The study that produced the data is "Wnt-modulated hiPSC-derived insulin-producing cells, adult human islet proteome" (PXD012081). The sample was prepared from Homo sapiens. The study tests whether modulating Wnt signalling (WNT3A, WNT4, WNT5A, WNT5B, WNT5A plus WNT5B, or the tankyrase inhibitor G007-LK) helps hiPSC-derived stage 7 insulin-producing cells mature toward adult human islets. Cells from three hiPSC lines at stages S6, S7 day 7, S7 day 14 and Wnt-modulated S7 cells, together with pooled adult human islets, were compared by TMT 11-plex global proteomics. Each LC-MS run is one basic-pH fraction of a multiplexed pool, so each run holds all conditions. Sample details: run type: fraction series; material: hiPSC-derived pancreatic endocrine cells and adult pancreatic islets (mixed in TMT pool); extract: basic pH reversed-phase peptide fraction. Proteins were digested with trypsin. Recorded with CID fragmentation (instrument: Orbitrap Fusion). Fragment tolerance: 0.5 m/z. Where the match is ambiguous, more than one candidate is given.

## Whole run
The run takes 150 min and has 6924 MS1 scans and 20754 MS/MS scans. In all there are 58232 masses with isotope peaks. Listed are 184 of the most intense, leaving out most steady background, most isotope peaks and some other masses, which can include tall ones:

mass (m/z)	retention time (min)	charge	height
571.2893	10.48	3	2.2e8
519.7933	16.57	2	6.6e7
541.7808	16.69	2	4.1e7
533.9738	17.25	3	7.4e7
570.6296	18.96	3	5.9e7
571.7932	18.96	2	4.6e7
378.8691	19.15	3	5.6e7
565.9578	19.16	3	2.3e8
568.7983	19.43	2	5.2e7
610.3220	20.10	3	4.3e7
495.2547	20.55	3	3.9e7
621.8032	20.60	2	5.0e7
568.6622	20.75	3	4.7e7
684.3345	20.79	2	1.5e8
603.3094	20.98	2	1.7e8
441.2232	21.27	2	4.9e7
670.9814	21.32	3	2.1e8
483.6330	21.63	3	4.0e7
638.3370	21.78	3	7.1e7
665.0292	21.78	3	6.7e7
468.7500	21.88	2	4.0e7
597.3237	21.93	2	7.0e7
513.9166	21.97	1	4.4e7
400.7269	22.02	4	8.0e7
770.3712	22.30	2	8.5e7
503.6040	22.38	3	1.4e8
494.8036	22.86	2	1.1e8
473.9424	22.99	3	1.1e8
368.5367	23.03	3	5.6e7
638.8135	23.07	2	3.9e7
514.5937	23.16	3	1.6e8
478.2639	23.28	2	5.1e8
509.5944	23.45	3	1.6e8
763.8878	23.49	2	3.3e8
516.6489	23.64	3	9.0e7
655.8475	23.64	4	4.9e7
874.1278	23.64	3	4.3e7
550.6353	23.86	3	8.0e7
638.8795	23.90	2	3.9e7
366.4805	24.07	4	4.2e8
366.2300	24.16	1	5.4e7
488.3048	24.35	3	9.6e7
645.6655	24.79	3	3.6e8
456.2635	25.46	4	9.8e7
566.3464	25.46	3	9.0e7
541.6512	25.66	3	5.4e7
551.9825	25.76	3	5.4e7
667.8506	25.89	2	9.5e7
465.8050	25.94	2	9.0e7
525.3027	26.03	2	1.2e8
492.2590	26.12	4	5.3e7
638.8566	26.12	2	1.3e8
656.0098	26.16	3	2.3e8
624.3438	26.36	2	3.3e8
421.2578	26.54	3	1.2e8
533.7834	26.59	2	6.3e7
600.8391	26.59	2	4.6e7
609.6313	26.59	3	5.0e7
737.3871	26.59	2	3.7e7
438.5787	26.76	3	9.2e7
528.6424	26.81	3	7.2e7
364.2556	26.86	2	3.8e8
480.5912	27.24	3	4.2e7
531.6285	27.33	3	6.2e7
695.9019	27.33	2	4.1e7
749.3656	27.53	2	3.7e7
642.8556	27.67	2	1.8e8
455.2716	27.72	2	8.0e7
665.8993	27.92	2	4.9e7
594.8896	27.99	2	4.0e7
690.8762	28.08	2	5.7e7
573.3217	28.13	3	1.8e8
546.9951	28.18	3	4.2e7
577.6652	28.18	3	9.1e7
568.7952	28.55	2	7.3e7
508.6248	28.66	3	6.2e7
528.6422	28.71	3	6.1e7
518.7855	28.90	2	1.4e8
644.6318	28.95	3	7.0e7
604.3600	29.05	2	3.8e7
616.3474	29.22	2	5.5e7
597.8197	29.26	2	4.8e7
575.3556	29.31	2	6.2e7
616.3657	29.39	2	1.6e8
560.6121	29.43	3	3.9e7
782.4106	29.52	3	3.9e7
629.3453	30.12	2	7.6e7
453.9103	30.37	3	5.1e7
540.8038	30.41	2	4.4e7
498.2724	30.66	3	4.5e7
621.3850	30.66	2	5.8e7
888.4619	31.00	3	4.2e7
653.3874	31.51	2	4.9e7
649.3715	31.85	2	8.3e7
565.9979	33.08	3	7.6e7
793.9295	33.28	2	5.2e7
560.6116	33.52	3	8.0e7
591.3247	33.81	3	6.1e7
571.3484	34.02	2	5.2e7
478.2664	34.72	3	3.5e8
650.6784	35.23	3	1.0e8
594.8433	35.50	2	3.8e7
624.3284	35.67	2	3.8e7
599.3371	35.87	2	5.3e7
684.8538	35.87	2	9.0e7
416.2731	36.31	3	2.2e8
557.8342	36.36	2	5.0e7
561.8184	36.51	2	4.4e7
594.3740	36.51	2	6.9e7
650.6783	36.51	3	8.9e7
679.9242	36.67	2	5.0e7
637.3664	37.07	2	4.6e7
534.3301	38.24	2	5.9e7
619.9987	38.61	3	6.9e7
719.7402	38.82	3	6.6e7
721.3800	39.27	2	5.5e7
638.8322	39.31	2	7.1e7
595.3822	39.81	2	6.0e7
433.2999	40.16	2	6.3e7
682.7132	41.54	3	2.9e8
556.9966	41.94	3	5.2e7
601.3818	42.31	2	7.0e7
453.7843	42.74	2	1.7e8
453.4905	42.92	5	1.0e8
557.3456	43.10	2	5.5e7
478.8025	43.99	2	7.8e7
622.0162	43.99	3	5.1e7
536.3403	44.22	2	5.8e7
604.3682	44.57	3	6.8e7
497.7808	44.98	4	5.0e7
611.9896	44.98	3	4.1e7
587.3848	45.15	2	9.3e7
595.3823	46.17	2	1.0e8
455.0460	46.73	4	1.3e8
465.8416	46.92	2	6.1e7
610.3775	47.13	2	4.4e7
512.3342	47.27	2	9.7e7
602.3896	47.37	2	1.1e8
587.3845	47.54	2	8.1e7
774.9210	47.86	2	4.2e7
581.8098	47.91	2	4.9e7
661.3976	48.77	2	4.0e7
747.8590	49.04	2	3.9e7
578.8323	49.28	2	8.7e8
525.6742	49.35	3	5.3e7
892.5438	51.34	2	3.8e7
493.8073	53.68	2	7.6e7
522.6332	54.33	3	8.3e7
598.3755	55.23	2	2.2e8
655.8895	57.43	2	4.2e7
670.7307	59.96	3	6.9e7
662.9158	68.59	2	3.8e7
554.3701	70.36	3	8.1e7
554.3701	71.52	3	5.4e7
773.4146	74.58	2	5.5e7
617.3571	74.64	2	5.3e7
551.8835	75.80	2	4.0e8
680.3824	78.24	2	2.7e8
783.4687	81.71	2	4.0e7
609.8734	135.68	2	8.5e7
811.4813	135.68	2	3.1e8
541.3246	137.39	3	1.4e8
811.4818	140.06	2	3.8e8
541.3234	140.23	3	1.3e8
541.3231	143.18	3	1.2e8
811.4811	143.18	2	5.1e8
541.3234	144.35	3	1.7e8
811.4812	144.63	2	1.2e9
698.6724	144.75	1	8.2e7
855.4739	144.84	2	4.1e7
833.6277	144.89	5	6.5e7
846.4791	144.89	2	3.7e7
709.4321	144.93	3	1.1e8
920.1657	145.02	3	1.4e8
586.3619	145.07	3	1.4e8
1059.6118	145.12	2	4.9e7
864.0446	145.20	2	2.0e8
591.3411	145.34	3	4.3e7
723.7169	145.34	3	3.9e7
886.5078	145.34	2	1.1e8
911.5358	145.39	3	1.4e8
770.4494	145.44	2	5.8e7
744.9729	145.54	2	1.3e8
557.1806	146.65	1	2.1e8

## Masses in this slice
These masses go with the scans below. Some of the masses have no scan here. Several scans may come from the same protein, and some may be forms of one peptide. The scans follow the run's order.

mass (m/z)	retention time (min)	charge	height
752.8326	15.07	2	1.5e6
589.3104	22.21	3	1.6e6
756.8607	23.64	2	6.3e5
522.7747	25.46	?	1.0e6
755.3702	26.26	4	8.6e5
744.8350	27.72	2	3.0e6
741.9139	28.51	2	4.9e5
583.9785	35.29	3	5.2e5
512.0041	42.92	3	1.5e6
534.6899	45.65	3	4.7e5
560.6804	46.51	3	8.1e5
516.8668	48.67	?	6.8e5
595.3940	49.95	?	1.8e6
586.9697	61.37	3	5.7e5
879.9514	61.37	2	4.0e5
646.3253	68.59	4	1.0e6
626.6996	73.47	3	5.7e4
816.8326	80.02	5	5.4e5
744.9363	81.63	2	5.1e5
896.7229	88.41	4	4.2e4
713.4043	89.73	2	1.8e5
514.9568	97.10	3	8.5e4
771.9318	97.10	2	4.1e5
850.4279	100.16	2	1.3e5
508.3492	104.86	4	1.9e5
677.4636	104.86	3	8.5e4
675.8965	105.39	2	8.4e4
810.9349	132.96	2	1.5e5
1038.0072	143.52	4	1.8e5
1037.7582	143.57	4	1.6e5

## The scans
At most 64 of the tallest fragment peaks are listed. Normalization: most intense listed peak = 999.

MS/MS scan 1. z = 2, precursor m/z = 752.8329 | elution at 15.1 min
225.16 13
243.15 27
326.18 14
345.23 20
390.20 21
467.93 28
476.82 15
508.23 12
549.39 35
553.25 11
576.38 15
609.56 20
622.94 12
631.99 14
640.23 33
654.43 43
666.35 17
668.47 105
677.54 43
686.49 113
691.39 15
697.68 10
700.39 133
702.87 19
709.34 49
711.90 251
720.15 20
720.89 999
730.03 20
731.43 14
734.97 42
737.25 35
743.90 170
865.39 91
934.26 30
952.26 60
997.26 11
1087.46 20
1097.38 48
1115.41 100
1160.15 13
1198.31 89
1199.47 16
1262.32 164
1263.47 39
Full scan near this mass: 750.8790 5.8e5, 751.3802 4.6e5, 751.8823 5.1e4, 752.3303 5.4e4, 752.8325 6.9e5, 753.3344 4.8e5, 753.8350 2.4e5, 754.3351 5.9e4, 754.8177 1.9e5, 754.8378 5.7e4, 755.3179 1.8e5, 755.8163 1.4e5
Top hit: (tmt)-DYTGAQSYM(ox)HS, secure
From: Isoform 3 of Myelin protein zero-like protein 1 (MPZL1, O95297-3)
Interpreted peaks: 243.15: y2, 345.23: b1, 390.20: y3, 553.25: y4, 640.23: y5, 700.39: b10(2+), 709.34: a5, 737.25: b5, 743.90: precursor-H2O(2+), 865.39: b6, 934.26: b7-H2O, 952.26: b7, 1087.46: a8, 1097.38: b8-H2O, 1115.41: b8, 1262.32: b9, 1263.47: b9 isotope

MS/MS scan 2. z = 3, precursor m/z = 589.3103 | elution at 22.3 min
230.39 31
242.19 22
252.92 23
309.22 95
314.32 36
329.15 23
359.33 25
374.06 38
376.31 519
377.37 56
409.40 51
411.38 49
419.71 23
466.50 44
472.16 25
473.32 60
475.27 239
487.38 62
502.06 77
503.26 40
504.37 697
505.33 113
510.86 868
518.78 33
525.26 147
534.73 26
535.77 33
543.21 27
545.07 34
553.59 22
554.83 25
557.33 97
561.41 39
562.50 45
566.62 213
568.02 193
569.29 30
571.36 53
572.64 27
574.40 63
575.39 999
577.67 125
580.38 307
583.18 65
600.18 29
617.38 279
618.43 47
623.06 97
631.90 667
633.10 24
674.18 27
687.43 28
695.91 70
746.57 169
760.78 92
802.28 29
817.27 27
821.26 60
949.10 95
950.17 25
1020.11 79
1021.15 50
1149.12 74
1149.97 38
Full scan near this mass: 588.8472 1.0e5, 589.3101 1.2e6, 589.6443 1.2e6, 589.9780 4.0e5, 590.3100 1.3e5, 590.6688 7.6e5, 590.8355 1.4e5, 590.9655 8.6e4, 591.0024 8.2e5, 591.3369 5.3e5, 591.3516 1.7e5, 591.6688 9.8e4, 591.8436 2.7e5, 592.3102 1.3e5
Top hit: (tmt)-QNSDM(ox)QAELQK(tmt), secure
From: Calcium-binding and coiled-coil domain-containing protein 2 (CALCOCO2, Q13137)
Interpreted peaks: 309.22: y3(2+), 376.31: y1, 377.37: y1 isotope, 409.40: y5(2+), 472.16: b2, 473.32: y6(2+), 475.27: b6(2+), 504.37: y2, 505.33: y2 isotope, 510.86: b7(2+), 566.62: b8-H2O(2+) or b8-NH3(2+), 575.39: b8(2+), 617.38: y3, 618.43: y3 isotope, 623.06: b9-H2O(2+), 631.90: b9(2+), 674.18: b4, 746.57: y4, 821.26: b5

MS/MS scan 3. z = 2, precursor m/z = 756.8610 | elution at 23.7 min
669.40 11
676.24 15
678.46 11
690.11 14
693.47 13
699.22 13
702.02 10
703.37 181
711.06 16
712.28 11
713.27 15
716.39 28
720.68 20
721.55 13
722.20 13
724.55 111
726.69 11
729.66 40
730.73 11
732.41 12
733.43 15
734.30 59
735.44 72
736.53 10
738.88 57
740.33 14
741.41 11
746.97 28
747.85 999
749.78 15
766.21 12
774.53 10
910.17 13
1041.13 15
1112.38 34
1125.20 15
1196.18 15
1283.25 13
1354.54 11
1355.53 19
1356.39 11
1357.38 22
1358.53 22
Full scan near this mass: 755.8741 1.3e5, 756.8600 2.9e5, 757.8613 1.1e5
Top hit: (tmt)-SAGC(cam)AAYMAPER, secure
From: Dual specificity mitogen-activated protein kinase kinase 7 (MAP2K7, O14733)
Interpreted peaks: 746.97: b6, 747.85: precursor-H2O(2+), 1112.38: b9

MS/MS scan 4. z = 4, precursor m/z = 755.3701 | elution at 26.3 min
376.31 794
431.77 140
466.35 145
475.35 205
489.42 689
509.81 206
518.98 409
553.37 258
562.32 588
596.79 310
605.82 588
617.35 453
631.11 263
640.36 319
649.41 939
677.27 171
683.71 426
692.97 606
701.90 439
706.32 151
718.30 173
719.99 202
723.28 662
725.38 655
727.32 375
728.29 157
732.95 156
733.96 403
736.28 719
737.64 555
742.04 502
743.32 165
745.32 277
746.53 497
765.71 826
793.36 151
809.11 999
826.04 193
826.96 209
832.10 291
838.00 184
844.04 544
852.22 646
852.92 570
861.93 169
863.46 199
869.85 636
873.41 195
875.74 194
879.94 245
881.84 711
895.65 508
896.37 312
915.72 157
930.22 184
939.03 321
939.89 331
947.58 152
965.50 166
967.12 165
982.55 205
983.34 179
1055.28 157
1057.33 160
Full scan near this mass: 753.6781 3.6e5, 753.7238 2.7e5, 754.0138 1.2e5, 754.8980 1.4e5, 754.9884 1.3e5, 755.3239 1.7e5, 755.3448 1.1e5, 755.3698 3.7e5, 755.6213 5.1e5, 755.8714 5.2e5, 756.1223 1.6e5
Top hit: (tmt)-M(ox)AEESSSSSSSSSPTAATSQQQQLK(tmt), secure
From: Cullin-4B (CUL4B, Q13620)
Interpreted peaks: 376.31: y1, 489.42: y2, 617.35: y3, 631.11: y9(2+), 701.90: b12(2+), 706.32: b4, 745.32: b13(2+) or y4, 765.71: y12(2+), 793.36: b5, 809.11: y13(2+), 852.92: y14(2+), 873.41: y5, 879.94: b16(2+), 896.37: y15(2+), 915.72: b17(2+), 939.89: y16(2+)

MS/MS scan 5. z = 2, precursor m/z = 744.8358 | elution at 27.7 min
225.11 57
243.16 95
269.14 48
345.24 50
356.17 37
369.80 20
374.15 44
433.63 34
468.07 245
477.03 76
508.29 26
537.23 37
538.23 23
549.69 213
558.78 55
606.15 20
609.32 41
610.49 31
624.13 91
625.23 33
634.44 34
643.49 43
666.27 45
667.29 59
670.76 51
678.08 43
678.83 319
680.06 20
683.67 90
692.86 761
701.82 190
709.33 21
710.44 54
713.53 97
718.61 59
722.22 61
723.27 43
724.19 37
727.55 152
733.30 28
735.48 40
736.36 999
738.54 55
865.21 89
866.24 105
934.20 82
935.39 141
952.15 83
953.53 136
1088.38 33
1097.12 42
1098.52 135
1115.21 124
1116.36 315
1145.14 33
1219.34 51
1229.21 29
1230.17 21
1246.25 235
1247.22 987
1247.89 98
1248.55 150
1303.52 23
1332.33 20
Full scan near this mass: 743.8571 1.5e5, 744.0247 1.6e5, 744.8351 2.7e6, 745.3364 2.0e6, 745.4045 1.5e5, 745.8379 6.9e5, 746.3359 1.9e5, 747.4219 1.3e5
Against scan 1, this peptide measures about 15.99 Da lighter. Recurring here: that scan's b6, b7, b8 and y2. Moved by the same mass: that scan's b9 to 1246.25, y5 to 624.13.
Top hit: (tmt)-DYTGAQSYMHS, secure
From: Isoform 3 of Myelin protein zero-like protein 1 (MPZL1, O95297-3)
Interpreted peaks: 243.16: y2, 606.15: y5-H2O, 624.13: y5, 625.23: y5 isotope, 666.27: b4, 865.21: b6, 934.20: b7-H2O, 935.39: b7-NH3, 952.15: b7, 1115.21: b8, 1229.21: b9-NH3, 1230.17: b9-NH3 isotope, 1246.25: b9

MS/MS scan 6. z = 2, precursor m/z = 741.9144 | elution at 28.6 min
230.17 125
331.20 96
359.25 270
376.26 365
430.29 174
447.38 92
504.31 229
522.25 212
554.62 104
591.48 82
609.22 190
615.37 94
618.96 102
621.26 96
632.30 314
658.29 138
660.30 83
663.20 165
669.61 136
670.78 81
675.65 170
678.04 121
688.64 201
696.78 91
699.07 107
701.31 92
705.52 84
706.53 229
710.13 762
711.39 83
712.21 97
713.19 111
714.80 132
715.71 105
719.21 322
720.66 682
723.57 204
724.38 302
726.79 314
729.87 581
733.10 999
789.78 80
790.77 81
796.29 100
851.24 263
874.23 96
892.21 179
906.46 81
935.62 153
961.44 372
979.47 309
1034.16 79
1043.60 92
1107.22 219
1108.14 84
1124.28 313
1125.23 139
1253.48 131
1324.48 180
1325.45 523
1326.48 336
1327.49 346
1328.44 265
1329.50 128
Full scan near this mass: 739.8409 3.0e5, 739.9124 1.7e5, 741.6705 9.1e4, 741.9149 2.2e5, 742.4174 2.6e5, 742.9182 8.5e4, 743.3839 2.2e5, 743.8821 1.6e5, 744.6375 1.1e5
Top hit: (tmt)-EYSEIQQK(tmt), secure
From: TBC1 domain family member 16 (TBC1D16, Q8TBP0)
Interpreted peaks: 331.20: a1, 359.25: b1 or y1-NH3, 376.26: y1, 504.31: y2, 522.25: b2, 609.22: b3, 615.37: y3-NH3, 632.30: y3, 733.10: precursor-H2O(2+), 851.24: b5, 874.23: y5, 961.44: y6, 979.47: b6, 1124.28: y7, 1125.23: y7 isotope

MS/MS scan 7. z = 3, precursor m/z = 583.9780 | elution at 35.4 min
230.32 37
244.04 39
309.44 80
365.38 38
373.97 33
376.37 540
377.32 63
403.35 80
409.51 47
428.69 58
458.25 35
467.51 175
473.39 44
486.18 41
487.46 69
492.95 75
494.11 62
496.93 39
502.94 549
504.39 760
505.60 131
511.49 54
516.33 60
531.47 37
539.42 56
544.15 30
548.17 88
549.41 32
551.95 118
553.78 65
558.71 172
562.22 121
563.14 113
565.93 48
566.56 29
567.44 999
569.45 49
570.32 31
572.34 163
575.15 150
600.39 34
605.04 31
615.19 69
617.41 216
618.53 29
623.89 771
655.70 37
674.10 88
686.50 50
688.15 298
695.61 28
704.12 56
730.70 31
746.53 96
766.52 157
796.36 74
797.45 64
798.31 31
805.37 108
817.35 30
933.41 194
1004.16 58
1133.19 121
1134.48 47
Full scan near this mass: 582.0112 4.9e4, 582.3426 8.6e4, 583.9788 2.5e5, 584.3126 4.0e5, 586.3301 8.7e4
Compared with scan 2, this peptide measures about 16.00 Da lighter. The peaks in common include that scan's b4, y1, y2, y3, y3(2+), y4, y5(2+) and y6(2+). Moved by the same mass, divided by the ion's charge: that scan's b5 to 805.37, b6(2+) to 467.51, b7(2+) to 502.94, b8(2+) to 567.44, b9(2+) to 623.89.
Top hit: (tmt)-QNSDMQAELQK(tmt), secure
From: Calcium-binding and coiled-coil domain-containing protein 2 (CALCOCO2, Q13137)
Interpreted peaks: 309.44: y3(2+), 376.37: y1, 377.32: y1 isotope, 403.35: b5(2+), 409.51: y5(2+), 467.51: b6(2+), 473.39: y6(2+), 502.94: b7(2+), 504.39: y2, 558.71: b8-H2O(2+) or b8-NH3(2+), 567.44: b8(2+), 600.39: y3-NH3, 617.41: y3, 618.53: y3 isotope, 623.89: b9(2+), 674.10: b4, 688.15: b10(2+) or y10-H2O(2+), 746.53: y4, 805.37: b5, 817.35: y5, 933.41: b6

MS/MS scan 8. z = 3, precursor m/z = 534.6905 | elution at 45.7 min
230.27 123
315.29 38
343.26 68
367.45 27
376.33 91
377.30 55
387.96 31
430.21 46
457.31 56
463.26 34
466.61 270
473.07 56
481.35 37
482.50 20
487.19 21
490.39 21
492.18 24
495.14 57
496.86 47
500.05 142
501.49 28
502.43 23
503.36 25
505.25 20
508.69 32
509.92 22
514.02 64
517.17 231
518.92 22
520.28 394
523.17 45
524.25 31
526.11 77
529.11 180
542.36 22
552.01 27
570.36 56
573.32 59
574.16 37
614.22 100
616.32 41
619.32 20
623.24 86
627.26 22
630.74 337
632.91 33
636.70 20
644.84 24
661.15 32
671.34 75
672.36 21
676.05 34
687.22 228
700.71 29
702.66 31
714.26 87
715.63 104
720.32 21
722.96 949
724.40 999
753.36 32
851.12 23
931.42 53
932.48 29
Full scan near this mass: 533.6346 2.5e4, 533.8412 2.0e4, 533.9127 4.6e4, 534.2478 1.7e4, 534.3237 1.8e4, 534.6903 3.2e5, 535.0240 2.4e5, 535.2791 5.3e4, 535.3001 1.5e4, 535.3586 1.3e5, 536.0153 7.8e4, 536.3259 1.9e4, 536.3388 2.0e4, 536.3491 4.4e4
Top hit: (tmt)-LNITPTK(tmt)K(tmt), secure
From: Transcription elongation factor SPT6 (SUPT6H, Q7KZ85)
Interpreted peaks: 315.29: a1, 343.26: b1, 376.33: y1, 457.31: b2, 466.61: y4(2+), 517.17: y5(2+), 542.36: a3, 570.36: b3, 614.22: b7(2+), 630.74: y7(2+), 715.63: y2-H2O

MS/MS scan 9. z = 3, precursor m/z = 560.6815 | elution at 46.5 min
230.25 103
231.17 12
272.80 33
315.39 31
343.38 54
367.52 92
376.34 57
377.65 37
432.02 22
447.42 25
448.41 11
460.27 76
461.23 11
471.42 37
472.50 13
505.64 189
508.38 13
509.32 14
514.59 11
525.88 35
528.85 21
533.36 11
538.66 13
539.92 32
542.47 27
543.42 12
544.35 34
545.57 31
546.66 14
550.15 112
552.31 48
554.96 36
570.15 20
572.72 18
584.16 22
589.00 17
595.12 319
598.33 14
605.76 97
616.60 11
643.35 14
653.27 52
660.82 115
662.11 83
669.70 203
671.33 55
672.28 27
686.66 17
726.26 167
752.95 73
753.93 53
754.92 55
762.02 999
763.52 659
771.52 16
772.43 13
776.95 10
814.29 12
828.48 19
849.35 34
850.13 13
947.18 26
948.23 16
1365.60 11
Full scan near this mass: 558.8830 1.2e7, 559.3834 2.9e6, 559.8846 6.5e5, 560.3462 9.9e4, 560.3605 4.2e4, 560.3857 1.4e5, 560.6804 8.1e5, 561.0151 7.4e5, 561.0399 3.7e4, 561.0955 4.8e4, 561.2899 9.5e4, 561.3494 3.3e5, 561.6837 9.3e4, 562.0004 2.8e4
Top hit: (tmt)-IQAEFEK(tmt)K(tmt), secure
From: Splicing factor 3A subunit 3 (SF3A3, Q12874)
Interpreted peaks: 315.39: a1, 343.38: b1, 367.52: y2(2+), 376.34: y1, 432.02: y3(2+), 471.42: b2, 472.50: b2 isotope, 505.64: y4(2+), 542.47: b3, 543.42: b3 isotope, 554.96: precursor-H2O(3+), 605.76: y6(2+), 660.82: y7-H2O(2+) or y7-NH3(2+), 669.70: y7(2+), 671.33: b4, 672.28: b4 isotope

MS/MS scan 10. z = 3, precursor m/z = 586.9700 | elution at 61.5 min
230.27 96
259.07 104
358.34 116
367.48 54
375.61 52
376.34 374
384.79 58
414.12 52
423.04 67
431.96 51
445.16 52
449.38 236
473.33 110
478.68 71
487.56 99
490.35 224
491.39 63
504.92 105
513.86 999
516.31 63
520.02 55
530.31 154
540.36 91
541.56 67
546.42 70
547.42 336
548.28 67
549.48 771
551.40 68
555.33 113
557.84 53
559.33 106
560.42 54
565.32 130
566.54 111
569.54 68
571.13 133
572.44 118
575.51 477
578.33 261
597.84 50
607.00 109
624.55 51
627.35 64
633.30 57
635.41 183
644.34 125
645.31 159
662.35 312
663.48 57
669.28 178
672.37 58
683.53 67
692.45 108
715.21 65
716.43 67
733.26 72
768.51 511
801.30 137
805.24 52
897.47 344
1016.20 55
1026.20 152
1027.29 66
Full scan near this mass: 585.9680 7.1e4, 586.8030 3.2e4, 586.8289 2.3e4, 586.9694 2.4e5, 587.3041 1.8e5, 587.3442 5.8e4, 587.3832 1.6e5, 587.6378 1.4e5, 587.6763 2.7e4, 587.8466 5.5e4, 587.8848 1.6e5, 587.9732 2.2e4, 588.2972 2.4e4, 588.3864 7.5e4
Top hit: (tmt)-YFEVEEADGNK(tmt), secure
From: Oxygen-dependent coproporphyrinogen-III oxidase, mitochondrial (CPOX, P36551)
Interpreted peaks: 358.34: y5-H2O(2+) or y1-H2O, 367.48: y5(2+), 376.34: y1, 431.96: y6(2+), 449.38: b5(2+), 473.33: y2-NH3, 490.35: y2, 491.39: y2 isotope, 504.92: b6-H2O(2+), 513.86: b6(2+), 530.31: y3-NH3, 540.36: b2, 547.42: y3, 548.28: y3 isotope, 549.48: b7(2+), 597.84: b8-H2O(2+), 607.00: b8(2+), 635.41: b9(2+), 644.34: y4-H2O, 645.31: y4-NH3, 662.35: y4, 663.48: y4 isotope, 669.28: b3, 692.45: b10(2+), 716.43: y5-NH3, 768.51: b4, 897.47: b5

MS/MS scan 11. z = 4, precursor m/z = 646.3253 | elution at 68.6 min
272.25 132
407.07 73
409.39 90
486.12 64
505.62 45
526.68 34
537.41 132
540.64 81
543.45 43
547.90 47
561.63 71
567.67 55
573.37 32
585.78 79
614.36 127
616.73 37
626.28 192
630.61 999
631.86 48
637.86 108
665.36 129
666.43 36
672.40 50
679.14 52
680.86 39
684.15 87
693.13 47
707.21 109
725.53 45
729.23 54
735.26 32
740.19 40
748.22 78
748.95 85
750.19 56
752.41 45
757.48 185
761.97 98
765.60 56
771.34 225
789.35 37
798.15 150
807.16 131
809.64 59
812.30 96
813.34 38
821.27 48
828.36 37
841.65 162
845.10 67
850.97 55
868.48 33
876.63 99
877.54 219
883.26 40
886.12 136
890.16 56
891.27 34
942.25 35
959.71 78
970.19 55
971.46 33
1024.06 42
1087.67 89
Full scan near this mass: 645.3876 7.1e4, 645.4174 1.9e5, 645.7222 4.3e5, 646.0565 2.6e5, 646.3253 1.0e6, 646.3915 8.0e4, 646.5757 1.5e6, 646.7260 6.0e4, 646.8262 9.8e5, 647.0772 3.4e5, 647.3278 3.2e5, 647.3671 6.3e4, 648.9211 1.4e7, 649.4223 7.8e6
Top hit: (tmt)-AIEEGVNHM(ox)WTVSAFQQHPR, secure
From: Glucosamine-6-phosphate deaminase 1 (GNPDA1, P46926) (or a close relative)
Interpreted peaks: 272.25: y2, 409.39: y3, 537.41: y4, 540.64: b8(2+), 543.45: b3, 637.86: y16(3+), 665.36: y5, 666.43: y5 isotope, 672.40: b4, 679.14: y11(2+), 707.21: b10(2+), 752.41: y12(2+), 757.48: b11(2+), 771.34: b18(3+), 798.15: b12-H2O(2+), 807.16: b12(2+), 841.65: b13-H2O(2+), 886.12: b14(2+), 959.71: b15(2+), 1087.67: b17(2+)

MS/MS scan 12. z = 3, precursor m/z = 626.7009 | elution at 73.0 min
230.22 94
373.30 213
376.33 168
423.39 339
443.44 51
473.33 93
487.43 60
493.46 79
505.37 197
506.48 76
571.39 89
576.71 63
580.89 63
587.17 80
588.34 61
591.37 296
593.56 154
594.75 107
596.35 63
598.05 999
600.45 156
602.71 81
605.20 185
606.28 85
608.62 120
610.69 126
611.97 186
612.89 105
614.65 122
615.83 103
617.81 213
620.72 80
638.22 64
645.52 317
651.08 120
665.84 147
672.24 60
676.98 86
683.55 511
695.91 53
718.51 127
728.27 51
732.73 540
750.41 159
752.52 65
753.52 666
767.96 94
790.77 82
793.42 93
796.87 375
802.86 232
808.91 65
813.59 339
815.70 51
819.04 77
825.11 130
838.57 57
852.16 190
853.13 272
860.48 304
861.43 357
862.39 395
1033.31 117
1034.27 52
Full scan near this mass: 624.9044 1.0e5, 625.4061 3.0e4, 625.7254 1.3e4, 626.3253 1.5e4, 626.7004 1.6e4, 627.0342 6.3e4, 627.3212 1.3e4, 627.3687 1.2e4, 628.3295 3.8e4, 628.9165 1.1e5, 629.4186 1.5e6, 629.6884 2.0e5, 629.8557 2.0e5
Top hit: (tmt)-NVQFTVDK(tmt)DVVR, secure
From: TBC1 domain family member 16 (TBC1D16, Q8TBP0)
Interpreted peaks: 373.30: y3, 423.39: y5(2+), 443.44: b2, 571.39: b3, 580.89: y8(2+), 620.72: precursor-H2O(3+), 695.91: b8(2+), 718.51: y10(2+) or b4, 753.52: b9(2+), 767.96: y11(2+), 802.86: b10(2+)

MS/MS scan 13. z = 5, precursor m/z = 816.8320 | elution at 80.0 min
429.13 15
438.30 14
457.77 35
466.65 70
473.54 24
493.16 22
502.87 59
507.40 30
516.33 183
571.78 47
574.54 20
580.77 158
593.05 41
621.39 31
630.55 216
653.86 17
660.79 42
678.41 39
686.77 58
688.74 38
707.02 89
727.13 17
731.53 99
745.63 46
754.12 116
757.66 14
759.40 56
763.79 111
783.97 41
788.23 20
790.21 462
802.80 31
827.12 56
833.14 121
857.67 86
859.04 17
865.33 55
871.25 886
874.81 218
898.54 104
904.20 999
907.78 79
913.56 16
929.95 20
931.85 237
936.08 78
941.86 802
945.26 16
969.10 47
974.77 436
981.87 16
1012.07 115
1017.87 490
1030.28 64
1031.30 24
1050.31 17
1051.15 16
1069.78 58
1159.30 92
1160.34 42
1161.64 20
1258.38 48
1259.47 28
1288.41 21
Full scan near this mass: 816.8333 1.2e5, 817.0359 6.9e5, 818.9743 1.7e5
Top hit: (tmt)-NETGGGEGVEVLVNEPYEK(tmt)DGEK(tmt)GQYTHK(tmt), secure
From: Phosphatidylinositol transfer protein alpha isoform (PITPNA, Q00169)
Interpreted peaks: 745.63: b6, 790.21: y14(3+), 833.14: y15(3+), 857.67: b15(2+), 871.25: y16(3+), 904.20: y17(3+), 941.86: y18(3+), 974.77: y19(3+), 1017.87: y20(3+), 1288.41: b20(2+)

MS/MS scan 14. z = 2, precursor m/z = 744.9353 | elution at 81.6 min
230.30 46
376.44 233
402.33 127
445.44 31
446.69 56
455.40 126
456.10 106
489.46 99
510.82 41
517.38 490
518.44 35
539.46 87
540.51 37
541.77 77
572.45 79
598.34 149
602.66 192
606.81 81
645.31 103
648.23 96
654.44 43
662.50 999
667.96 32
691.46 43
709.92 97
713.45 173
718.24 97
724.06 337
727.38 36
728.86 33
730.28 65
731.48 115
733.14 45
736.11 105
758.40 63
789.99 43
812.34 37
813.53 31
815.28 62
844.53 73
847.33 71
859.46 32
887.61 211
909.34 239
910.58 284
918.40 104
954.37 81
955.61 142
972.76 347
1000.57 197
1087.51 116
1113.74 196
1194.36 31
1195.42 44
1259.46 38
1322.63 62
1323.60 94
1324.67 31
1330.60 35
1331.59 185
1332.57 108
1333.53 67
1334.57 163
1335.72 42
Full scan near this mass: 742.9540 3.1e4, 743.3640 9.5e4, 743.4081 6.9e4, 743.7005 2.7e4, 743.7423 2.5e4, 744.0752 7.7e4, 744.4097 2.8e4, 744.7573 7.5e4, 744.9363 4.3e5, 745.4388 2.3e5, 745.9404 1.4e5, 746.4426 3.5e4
Top hit: (tmt)-GDDQLELIK(tmt), secure
From: Heterogeneous nuclear ribonucleoproteins C1/C2 (HNRNPC, P07910) (or a close relative)
Interpreted peaks: 376.44: y1, 402.33: b2, 489.46: y2 or a3, 517.38: b3, 518.44: b3 isotope, 602.66: y3, 645.31: b4, 731.48: y4, 736.11: precursor-H2O(2+), 758.40: b5, 844.53: y5, 859.46: a6, 887.61: b6, 972.76: y6, 1000.57: b7, 1113.74: b8

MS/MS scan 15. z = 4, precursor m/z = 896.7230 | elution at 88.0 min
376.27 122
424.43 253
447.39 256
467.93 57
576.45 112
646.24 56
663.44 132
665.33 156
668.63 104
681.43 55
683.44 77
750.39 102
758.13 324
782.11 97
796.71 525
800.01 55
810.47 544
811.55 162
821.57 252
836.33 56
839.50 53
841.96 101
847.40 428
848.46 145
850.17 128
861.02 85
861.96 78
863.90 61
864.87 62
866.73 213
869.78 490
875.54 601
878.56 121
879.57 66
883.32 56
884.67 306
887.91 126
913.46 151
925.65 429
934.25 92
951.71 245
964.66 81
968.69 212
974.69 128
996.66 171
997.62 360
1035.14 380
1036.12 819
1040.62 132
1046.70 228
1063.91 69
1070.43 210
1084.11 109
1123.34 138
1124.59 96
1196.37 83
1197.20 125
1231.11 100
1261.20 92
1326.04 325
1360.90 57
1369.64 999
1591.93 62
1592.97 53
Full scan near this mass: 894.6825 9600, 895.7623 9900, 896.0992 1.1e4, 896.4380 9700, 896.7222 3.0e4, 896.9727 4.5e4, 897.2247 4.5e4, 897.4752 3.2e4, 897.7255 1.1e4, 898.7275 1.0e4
Top hit: (tmt)-QLPLEPESPSGQVGPRPAPPQEESPSSEAK(tmt), secure
From: MAP7 domain-containing protein 1 (MAP7D1, Q3KQU3)
Interpreted peaks: 376.27: y1, 424.43: y6(2+), 447.39: y2, 467.93: y7(2+), 576.45: y3, 663.44: y4, 665.33: y17(3+), 681.43: b4, 750.39: y5, 758.13: y12(2+), 810.47: b5, 811.55: b5 isotope, 841.96: y14(2+), 847.40: y6, 848.46: y6 isotope, 850.17: y23(3+), 925.65: y25(3+), 934.25: y7, 951.71: b16(2+), 968.69: y16(2+) or y26(3+), 1046.70: y18(2+), 1084.11: b19(2+), 1231.11: y22(2+), 1261.20: b22(2+), 1326.04: b23(2+), 1369.64: b24(2+), 1591.93: b13, 1592.97: b13 isotope

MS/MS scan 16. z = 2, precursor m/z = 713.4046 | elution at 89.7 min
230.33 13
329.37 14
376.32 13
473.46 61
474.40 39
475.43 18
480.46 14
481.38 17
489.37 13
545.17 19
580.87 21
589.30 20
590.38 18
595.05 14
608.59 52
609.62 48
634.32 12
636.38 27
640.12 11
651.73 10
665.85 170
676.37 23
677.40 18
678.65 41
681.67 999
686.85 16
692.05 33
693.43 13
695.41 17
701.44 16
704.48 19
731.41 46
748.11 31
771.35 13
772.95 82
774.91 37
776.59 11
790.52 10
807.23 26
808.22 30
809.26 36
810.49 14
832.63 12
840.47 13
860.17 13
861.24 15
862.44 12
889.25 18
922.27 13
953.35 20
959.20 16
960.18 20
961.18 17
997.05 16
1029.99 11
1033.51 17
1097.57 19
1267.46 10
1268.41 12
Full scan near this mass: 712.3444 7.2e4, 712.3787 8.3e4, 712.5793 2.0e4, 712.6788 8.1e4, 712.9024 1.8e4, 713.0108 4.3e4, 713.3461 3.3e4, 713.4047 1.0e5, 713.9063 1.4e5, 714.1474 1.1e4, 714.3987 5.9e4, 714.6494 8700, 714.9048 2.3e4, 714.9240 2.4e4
Top hit: (tmt)-VC(cam)FGM(ox)LPK(tmt), probable
From: Peptidyl-tRNA hydrolase 2, mitochondrial (PTRH2, Q9Y3E5)
Interpreted peaks: 473.46: y2, 608.59: a3, 636.38: b3, 676.37: b4-NH3, 953.35: b6

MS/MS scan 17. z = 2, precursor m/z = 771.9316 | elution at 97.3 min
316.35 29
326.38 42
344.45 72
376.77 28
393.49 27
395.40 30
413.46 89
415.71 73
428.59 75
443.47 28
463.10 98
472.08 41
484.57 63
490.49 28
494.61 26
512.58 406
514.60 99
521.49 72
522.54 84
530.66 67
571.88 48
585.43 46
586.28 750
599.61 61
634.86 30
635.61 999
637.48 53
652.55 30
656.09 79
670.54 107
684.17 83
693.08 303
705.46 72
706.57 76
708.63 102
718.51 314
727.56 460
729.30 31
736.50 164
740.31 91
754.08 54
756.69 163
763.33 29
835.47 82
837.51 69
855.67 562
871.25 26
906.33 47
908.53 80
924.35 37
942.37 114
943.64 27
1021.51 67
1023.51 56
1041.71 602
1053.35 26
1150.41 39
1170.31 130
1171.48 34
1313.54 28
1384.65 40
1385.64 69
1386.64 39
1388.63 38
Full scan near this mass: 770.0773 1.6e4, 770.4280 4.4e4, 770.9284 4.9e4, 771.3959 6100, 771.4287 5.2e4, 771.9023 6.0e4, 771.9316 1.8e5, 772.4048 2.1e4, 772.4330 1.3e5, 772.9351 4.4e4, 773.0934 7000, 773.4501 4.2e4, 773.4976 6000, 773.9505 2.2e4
Top hit: (tmt)-YELAEAFNK(tmt), secure
From: E3 ubiquitin-protein ligase UBR1 (UBR1, Q8IWV7)
Interpreted peaks: 393.49: b1, 490.49: y2, 494.61: a2, 522.54: b2, 635.61: b3, 637.48: y3, 706.57: b4, 708.63: y4, 835.47: b5, 837.51: y5, 908.53: y6

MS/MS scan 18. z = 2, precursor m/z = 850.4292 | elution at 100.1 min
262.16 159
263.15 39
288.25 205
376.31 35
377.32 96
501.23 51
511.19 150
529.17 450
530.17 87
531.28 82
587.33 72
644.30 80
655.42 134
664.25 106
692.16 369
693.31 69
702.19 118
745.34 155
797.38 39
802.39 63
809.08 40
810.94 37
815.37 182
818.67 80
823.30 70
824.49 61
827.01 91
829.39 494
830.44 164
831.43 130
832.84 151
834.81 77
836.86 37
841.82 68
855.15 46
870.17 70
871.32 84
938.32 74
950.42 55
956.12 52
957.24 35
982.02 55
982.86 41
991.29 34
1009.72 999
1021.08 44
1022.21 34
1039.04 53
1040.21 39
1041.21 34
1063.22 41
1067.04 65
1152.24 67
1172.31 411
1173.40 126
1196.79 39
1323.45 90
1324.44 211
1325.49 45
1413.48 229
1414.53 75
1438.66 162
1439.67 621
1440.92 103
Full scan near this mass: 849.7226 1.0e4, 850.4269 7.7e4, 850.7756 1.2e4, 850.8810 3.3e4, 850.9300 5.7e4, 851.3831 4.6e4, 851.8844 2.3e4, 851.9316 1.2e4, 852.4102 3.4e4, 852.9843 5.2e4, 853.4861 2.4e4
Top hit: unknown

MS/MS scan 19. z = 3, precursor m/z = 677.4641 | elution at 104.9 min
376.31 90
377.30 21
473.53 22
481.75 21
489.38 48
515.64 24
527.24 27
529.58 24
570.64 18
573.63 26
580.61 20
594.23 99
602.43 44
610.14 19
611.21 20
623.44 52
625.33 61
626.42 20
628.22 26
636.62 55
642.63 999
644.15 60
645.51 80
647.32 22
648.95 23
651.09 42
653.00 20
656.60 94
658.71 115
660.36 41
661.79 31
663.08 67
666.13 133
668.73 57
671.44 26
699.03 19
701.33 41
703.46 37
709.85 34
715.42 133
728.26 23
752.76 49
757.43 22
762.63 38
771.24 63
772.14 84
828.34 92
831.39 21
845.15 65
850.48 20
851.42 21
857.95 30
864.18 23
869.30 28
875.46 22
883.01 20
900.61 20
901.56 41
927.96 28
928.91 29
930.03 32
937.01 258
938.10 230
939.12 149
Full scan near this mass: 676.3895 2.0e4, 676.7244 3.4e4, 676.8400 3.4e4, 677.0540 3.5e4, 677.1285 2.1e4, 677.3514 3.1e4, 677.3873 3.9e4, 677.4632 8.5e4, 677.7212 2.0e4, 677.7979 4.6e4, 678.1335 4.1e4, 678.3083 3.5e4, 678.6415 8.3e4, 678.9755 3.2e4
Top hit: (tmt)-K(tmt)K(tmt)LEELLIK(tmt), probable
From: Transcription elongation factor SPT6 (SUPT6H, Q7KZ85)
Interpreted peaks: 376.31: y1, 377.30: y1 isotope, 489.38: y2, 594.23: b4(2+), 602.43: y3, 658.71: b5(2+), 715.42: y4 or b6(2+), 828.34: b8(2+)

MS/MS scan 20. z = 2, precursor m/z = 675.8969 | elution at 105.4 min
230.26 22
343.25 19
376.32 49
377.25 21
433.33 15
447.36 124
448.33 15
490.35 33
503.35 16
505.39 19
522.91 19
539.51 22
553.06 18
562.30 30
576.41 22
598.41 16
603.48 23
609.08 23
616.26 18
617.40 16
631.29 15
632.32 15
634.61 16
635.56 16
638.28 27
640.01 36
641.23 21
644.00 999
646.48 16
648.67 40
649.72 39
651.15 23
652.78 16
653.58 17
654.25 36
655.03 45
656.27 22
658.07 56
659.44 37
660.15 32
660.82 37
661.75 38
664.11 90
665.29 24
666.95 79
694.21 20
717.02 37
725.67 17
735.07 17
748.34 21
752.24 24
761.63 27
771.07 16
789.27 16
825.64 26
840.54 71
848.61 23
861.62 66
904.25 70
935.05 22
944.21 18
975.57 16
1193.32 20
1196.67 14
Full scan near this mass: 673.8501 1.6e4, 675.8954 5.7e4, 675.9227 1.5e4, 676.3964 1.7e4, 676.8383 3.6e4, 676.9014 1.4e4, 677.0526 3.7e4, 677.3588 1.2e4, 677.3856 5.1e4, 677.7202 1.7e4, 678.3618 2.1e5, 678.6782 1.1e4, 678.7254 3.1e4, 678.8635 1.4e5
Top hit: (tmt)-LM(ox)LWDAK(tmt), probable
From: E3 ubiquitin-protein ligase UBR1 (UBR1, Q8IWV7)
Interpreted peaks: 376.32: y1, 447.36: y2, 448.33: y2 isotope, 490.35: b2, 562.30: y3, 603.48: b3, 666.95: precursor-H2O(2+), 748.34: y4, 861.62: y5

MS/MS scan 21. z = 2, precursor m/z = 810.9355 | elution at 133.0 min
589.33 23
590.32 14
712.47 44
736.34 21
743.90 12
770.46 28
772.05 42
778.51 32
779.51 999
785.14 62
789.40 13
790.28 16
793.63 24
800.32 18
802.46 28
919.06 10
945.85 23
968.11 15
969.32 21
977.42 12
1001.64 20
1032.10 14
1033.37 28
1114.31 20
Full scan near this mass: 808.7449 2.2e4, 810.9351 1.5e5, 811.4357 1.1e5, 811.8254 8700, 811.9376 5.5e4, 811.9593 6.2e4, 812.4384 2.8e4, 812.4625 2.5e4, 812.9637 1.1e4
Top hit: (tmt)-DM(ox)EANLLPGFLR, uncertain
From: Origin recognition complex subunit 5 (ORC5, O43913), if the peptide is right
Interpreted peaks: none made

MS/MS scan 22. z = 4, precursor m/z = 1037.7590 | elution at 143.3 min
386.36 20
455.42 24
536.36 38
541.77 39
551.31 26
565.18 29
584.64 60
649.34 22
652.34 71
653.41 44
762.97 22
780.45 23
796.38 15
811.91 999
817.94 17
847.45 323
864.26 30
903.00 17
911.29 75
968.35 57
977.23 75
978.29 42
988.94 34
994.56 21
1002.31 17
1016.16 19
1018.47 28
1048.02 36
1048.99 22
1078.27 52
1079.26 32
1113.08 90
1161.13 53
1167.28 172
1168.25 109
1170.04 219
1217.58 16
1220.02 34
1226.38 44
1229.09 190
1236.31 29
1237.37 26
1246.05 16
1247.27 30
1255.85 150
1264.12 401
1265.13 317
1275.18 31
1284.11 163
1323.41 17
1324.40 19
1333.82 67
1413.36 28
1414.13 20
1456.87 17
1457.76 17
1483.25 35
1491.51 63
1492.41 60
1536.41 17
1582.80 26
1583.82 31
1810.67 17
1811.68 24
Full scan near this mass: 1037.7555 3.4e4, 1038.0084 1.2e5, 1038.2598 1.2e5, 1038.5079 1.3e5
Top hit: (tmt)-TGYTPDITGTSC(cam)VDLNEC(cam)NQAPK(tmt)PC(cam)NFIC(cam)K(tmt), secure
From: Fibrillin-1 (FBN1, P35555)
Interpreted peaks: 649.34: y3, 762.97: y8(2+), 811.91: y9(2+) or y16-H2O(3+), 847.45: y10(2+), 864.26: b6, 977.23: b7, 978.29: b7 isotope, 1048.02: y13(2+), 1078.27: b8, 1079.26: b8 isotope, 1167.28: y7, 1168.25: y7 isotope, 1170.04: y15(2+), 1236.31: b10, 1237.37: b10 isotope, 1264.12: b21(2+), 1284.11: y17(2+), 1323.41: b11, 1810.67: b15

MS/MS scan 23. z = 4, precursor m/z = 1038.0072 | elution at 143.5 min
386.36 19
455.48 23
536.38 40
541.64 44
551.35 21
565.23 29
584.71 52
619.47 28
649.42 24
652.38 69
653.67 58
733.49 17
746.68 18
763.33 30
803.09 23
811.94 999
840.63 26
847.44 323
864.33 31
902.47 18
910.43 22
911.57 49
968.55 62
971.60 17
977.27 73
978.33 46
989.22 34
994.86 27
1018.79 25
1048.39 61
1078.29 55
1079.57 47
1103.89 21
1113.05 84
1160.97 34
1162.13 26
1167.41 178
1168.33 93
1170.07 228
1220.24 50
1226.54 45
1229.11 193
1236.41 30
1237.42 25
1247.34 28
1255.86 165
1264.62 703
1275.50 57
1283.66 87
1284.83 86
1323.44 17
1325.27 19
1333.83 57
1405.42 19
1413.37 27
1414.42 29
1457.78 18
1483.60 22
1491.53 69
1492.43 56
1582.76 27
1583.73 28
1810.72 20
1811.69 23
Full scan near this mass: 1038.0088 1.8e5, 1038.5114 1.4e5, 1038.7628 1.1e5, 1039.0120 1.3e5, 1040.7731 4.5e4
Top hit: (tmt)-TGYTPDITGTSC(cam)VDLNEC(cam)NQAPK(tmt)PC(cam)N(deam)FIC(cam)K(tmt), uncertain; (tmt)-TGYTPDITGTSC(cam)VDLNEC(cam)NQ(deam)APK(tmt)PC(cam)NFIC(cam)K(tmt), outside chance; (tmt)-TGYTPDITGTSC(cam)VDLNEC(cam)N(deam)QAPK(tmt)PC(cam)NFIC(cam)K(tmt), outside chance
Same sequence; the site is what is uncertain.
From: Fibrillin-1 (FBN1, P35555)
Interpreted peaks (first sequence): 584.71: y7(2+), 763.33: y8(2+), 811.94: y9(2+), 847.44: y10(2+), 864.33: b6, 968.55: y12(2+), 977.27: b7, 978.33: b7 isotope, 1048.39: y13(2+), 1078.29: b8, 1113.05: y14(2+), 1170.07: y15(2+), 1226.54: y16(2+), 1236.41: b10, 1237.42: b10 isotope, 1283.66: y17(2+), 1323.44: b11, 1413.37: y19(2+), 1483.60: b12, 1582.76: b13, 1583.73: b13 isotope, 1810.72: b15, 1811.69: b15 isotope

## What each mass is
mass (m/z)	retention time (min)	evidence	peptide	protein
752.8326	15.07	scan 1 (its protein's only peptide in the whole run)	(tmt)-DYTGAQSYM(ox)HS	MPZL1 (rests on one peptide)
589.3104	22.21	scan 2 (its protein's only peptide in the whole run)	(tmt)-QNSDM(ox)QAELQK(tmt)	CALCOCO2 (rests on one peptide)
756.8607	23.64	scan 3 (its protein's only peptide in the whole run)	(tmt)-SAGC(cam)AAYMAPER	MAP2K7 (rests on one peptide)
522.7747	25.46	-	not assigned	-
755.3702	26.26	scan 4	(tmt)-M(ox)AEESSSSSSSSSPTAATSQQQQLK(tmt)	CUL4B
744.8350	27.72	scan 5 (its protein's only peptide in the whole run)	(tmt)-DYTGAQSYMHS	MPZL1 (rests on one peptide)
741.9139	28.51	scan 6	(tmt)-EYSEIQQK(tmt)	TBC1D16
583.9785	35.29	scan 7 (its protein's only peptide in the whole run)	(tmt)-QNSDMQAELQK(tmt)	CALCOCO2 (rests on one peptide)
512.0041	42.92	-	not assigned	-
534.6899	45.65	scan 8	(tmt)-LNITPTK(tmt)K(tmt)	SUPT6H
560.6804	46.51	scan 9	(tmt)-IQAEFEK(tmt)K(tmt)	SF3A3
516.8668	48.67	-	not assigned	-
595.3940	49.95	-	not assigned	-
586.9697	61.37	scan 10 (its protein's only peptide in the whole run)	(tmt)-YFEVEEADGNK(tmt)	CPOX (rests on one peptide)
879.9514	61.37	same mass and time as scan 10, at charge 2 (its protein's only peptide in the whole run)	(tmt)-YFEVEEADGNK(tmt)	CPOX (rests on one peptide)
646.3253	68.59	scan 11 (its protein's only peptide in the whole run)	(tmt)-AIEEGVNHM(ox)WTVSAFQQHPR	GNPDA1 (or a close relative) (rests on one peptide)
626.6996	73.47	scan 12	(tmt)-NVQFTVDK(tmt)DVVR	TBC1D16
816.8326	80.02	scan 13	(tmt)-NETGGGEGVEVLVNEPYEK(tmt)DGEK(tmt)GQYTHK(tmt)	PITPNA
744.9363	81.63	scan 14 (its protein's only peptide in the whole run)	(tmt)-GDDQLELIK(tmt)	HNRNPC (or a close relative) (rests on one peptide)
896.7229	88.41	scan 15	(tmt)-QLPLEPESPSGQVGPRPAPPQEESPSSEAK(tmt)	MAP7D1
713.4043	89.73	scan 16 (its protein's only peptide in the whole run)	(tmt)-VC(cam)FGM(ox)LPK(tmt)	PTRH2 (rests on one peptide)
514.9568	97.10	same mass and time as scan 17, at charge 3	(tmt)-YELAEAFNK(tmt)	UBR1
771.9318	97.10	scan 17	(tmt)-YELAEAFNK(tmt)	UBR1
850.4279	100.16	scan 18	not assigned	-
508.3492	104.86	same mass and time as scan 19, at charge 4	(tmt)-K(tmt)K(tmt)LEELLIK(tmt)	SUPT6H
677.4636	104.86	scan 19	(tmt)-K(tmt)K(tmt)LEELLIK(tmt)	SUPT6H
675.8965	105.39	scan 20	(tmt)-LM(ox)LWDAK(tmt)	UBR1
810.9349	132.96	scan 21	(tmt)-DM(ox)EANLLPGFLR (uncertain)	ORC5, if the peptide is right
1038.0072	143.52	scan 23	(tmt)-TGYTPDITGTSC(cam)VDLNEC(cam)NQAPK(tmt)PC(cam)N(deam)FIC(cam)K(tmt) (site uncertain)	FBN1
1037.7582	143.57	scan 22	(tmt)-TGYTPDITGTSC(cam)VDLNEC(cam)NQAPK(tmt)PC(cam)NFIC(cam)K(tmt)	FBN1

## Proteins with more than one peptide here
- Scans 6 and 12: 2 peptides of TBC1 domain family member 16 (TBC1D16, Q8TBP0). These scans cover residues 461-468 and 483-494 of its 767 residues.
- Scans 8 and 19: 2 peptides of Transcription elongation factor SPT6 (SUPT6H, Q7KZ85). These scans cover residues 616-623 and 1441-1449 of its 1726 residues.
- Scans 17 and 20: 2 peptides of E3 ubiquitin-protein ligase UBR1 (UBR1, Q8IWV7). These scans cover residues 355-361 and 715-723 of its 1749 residues.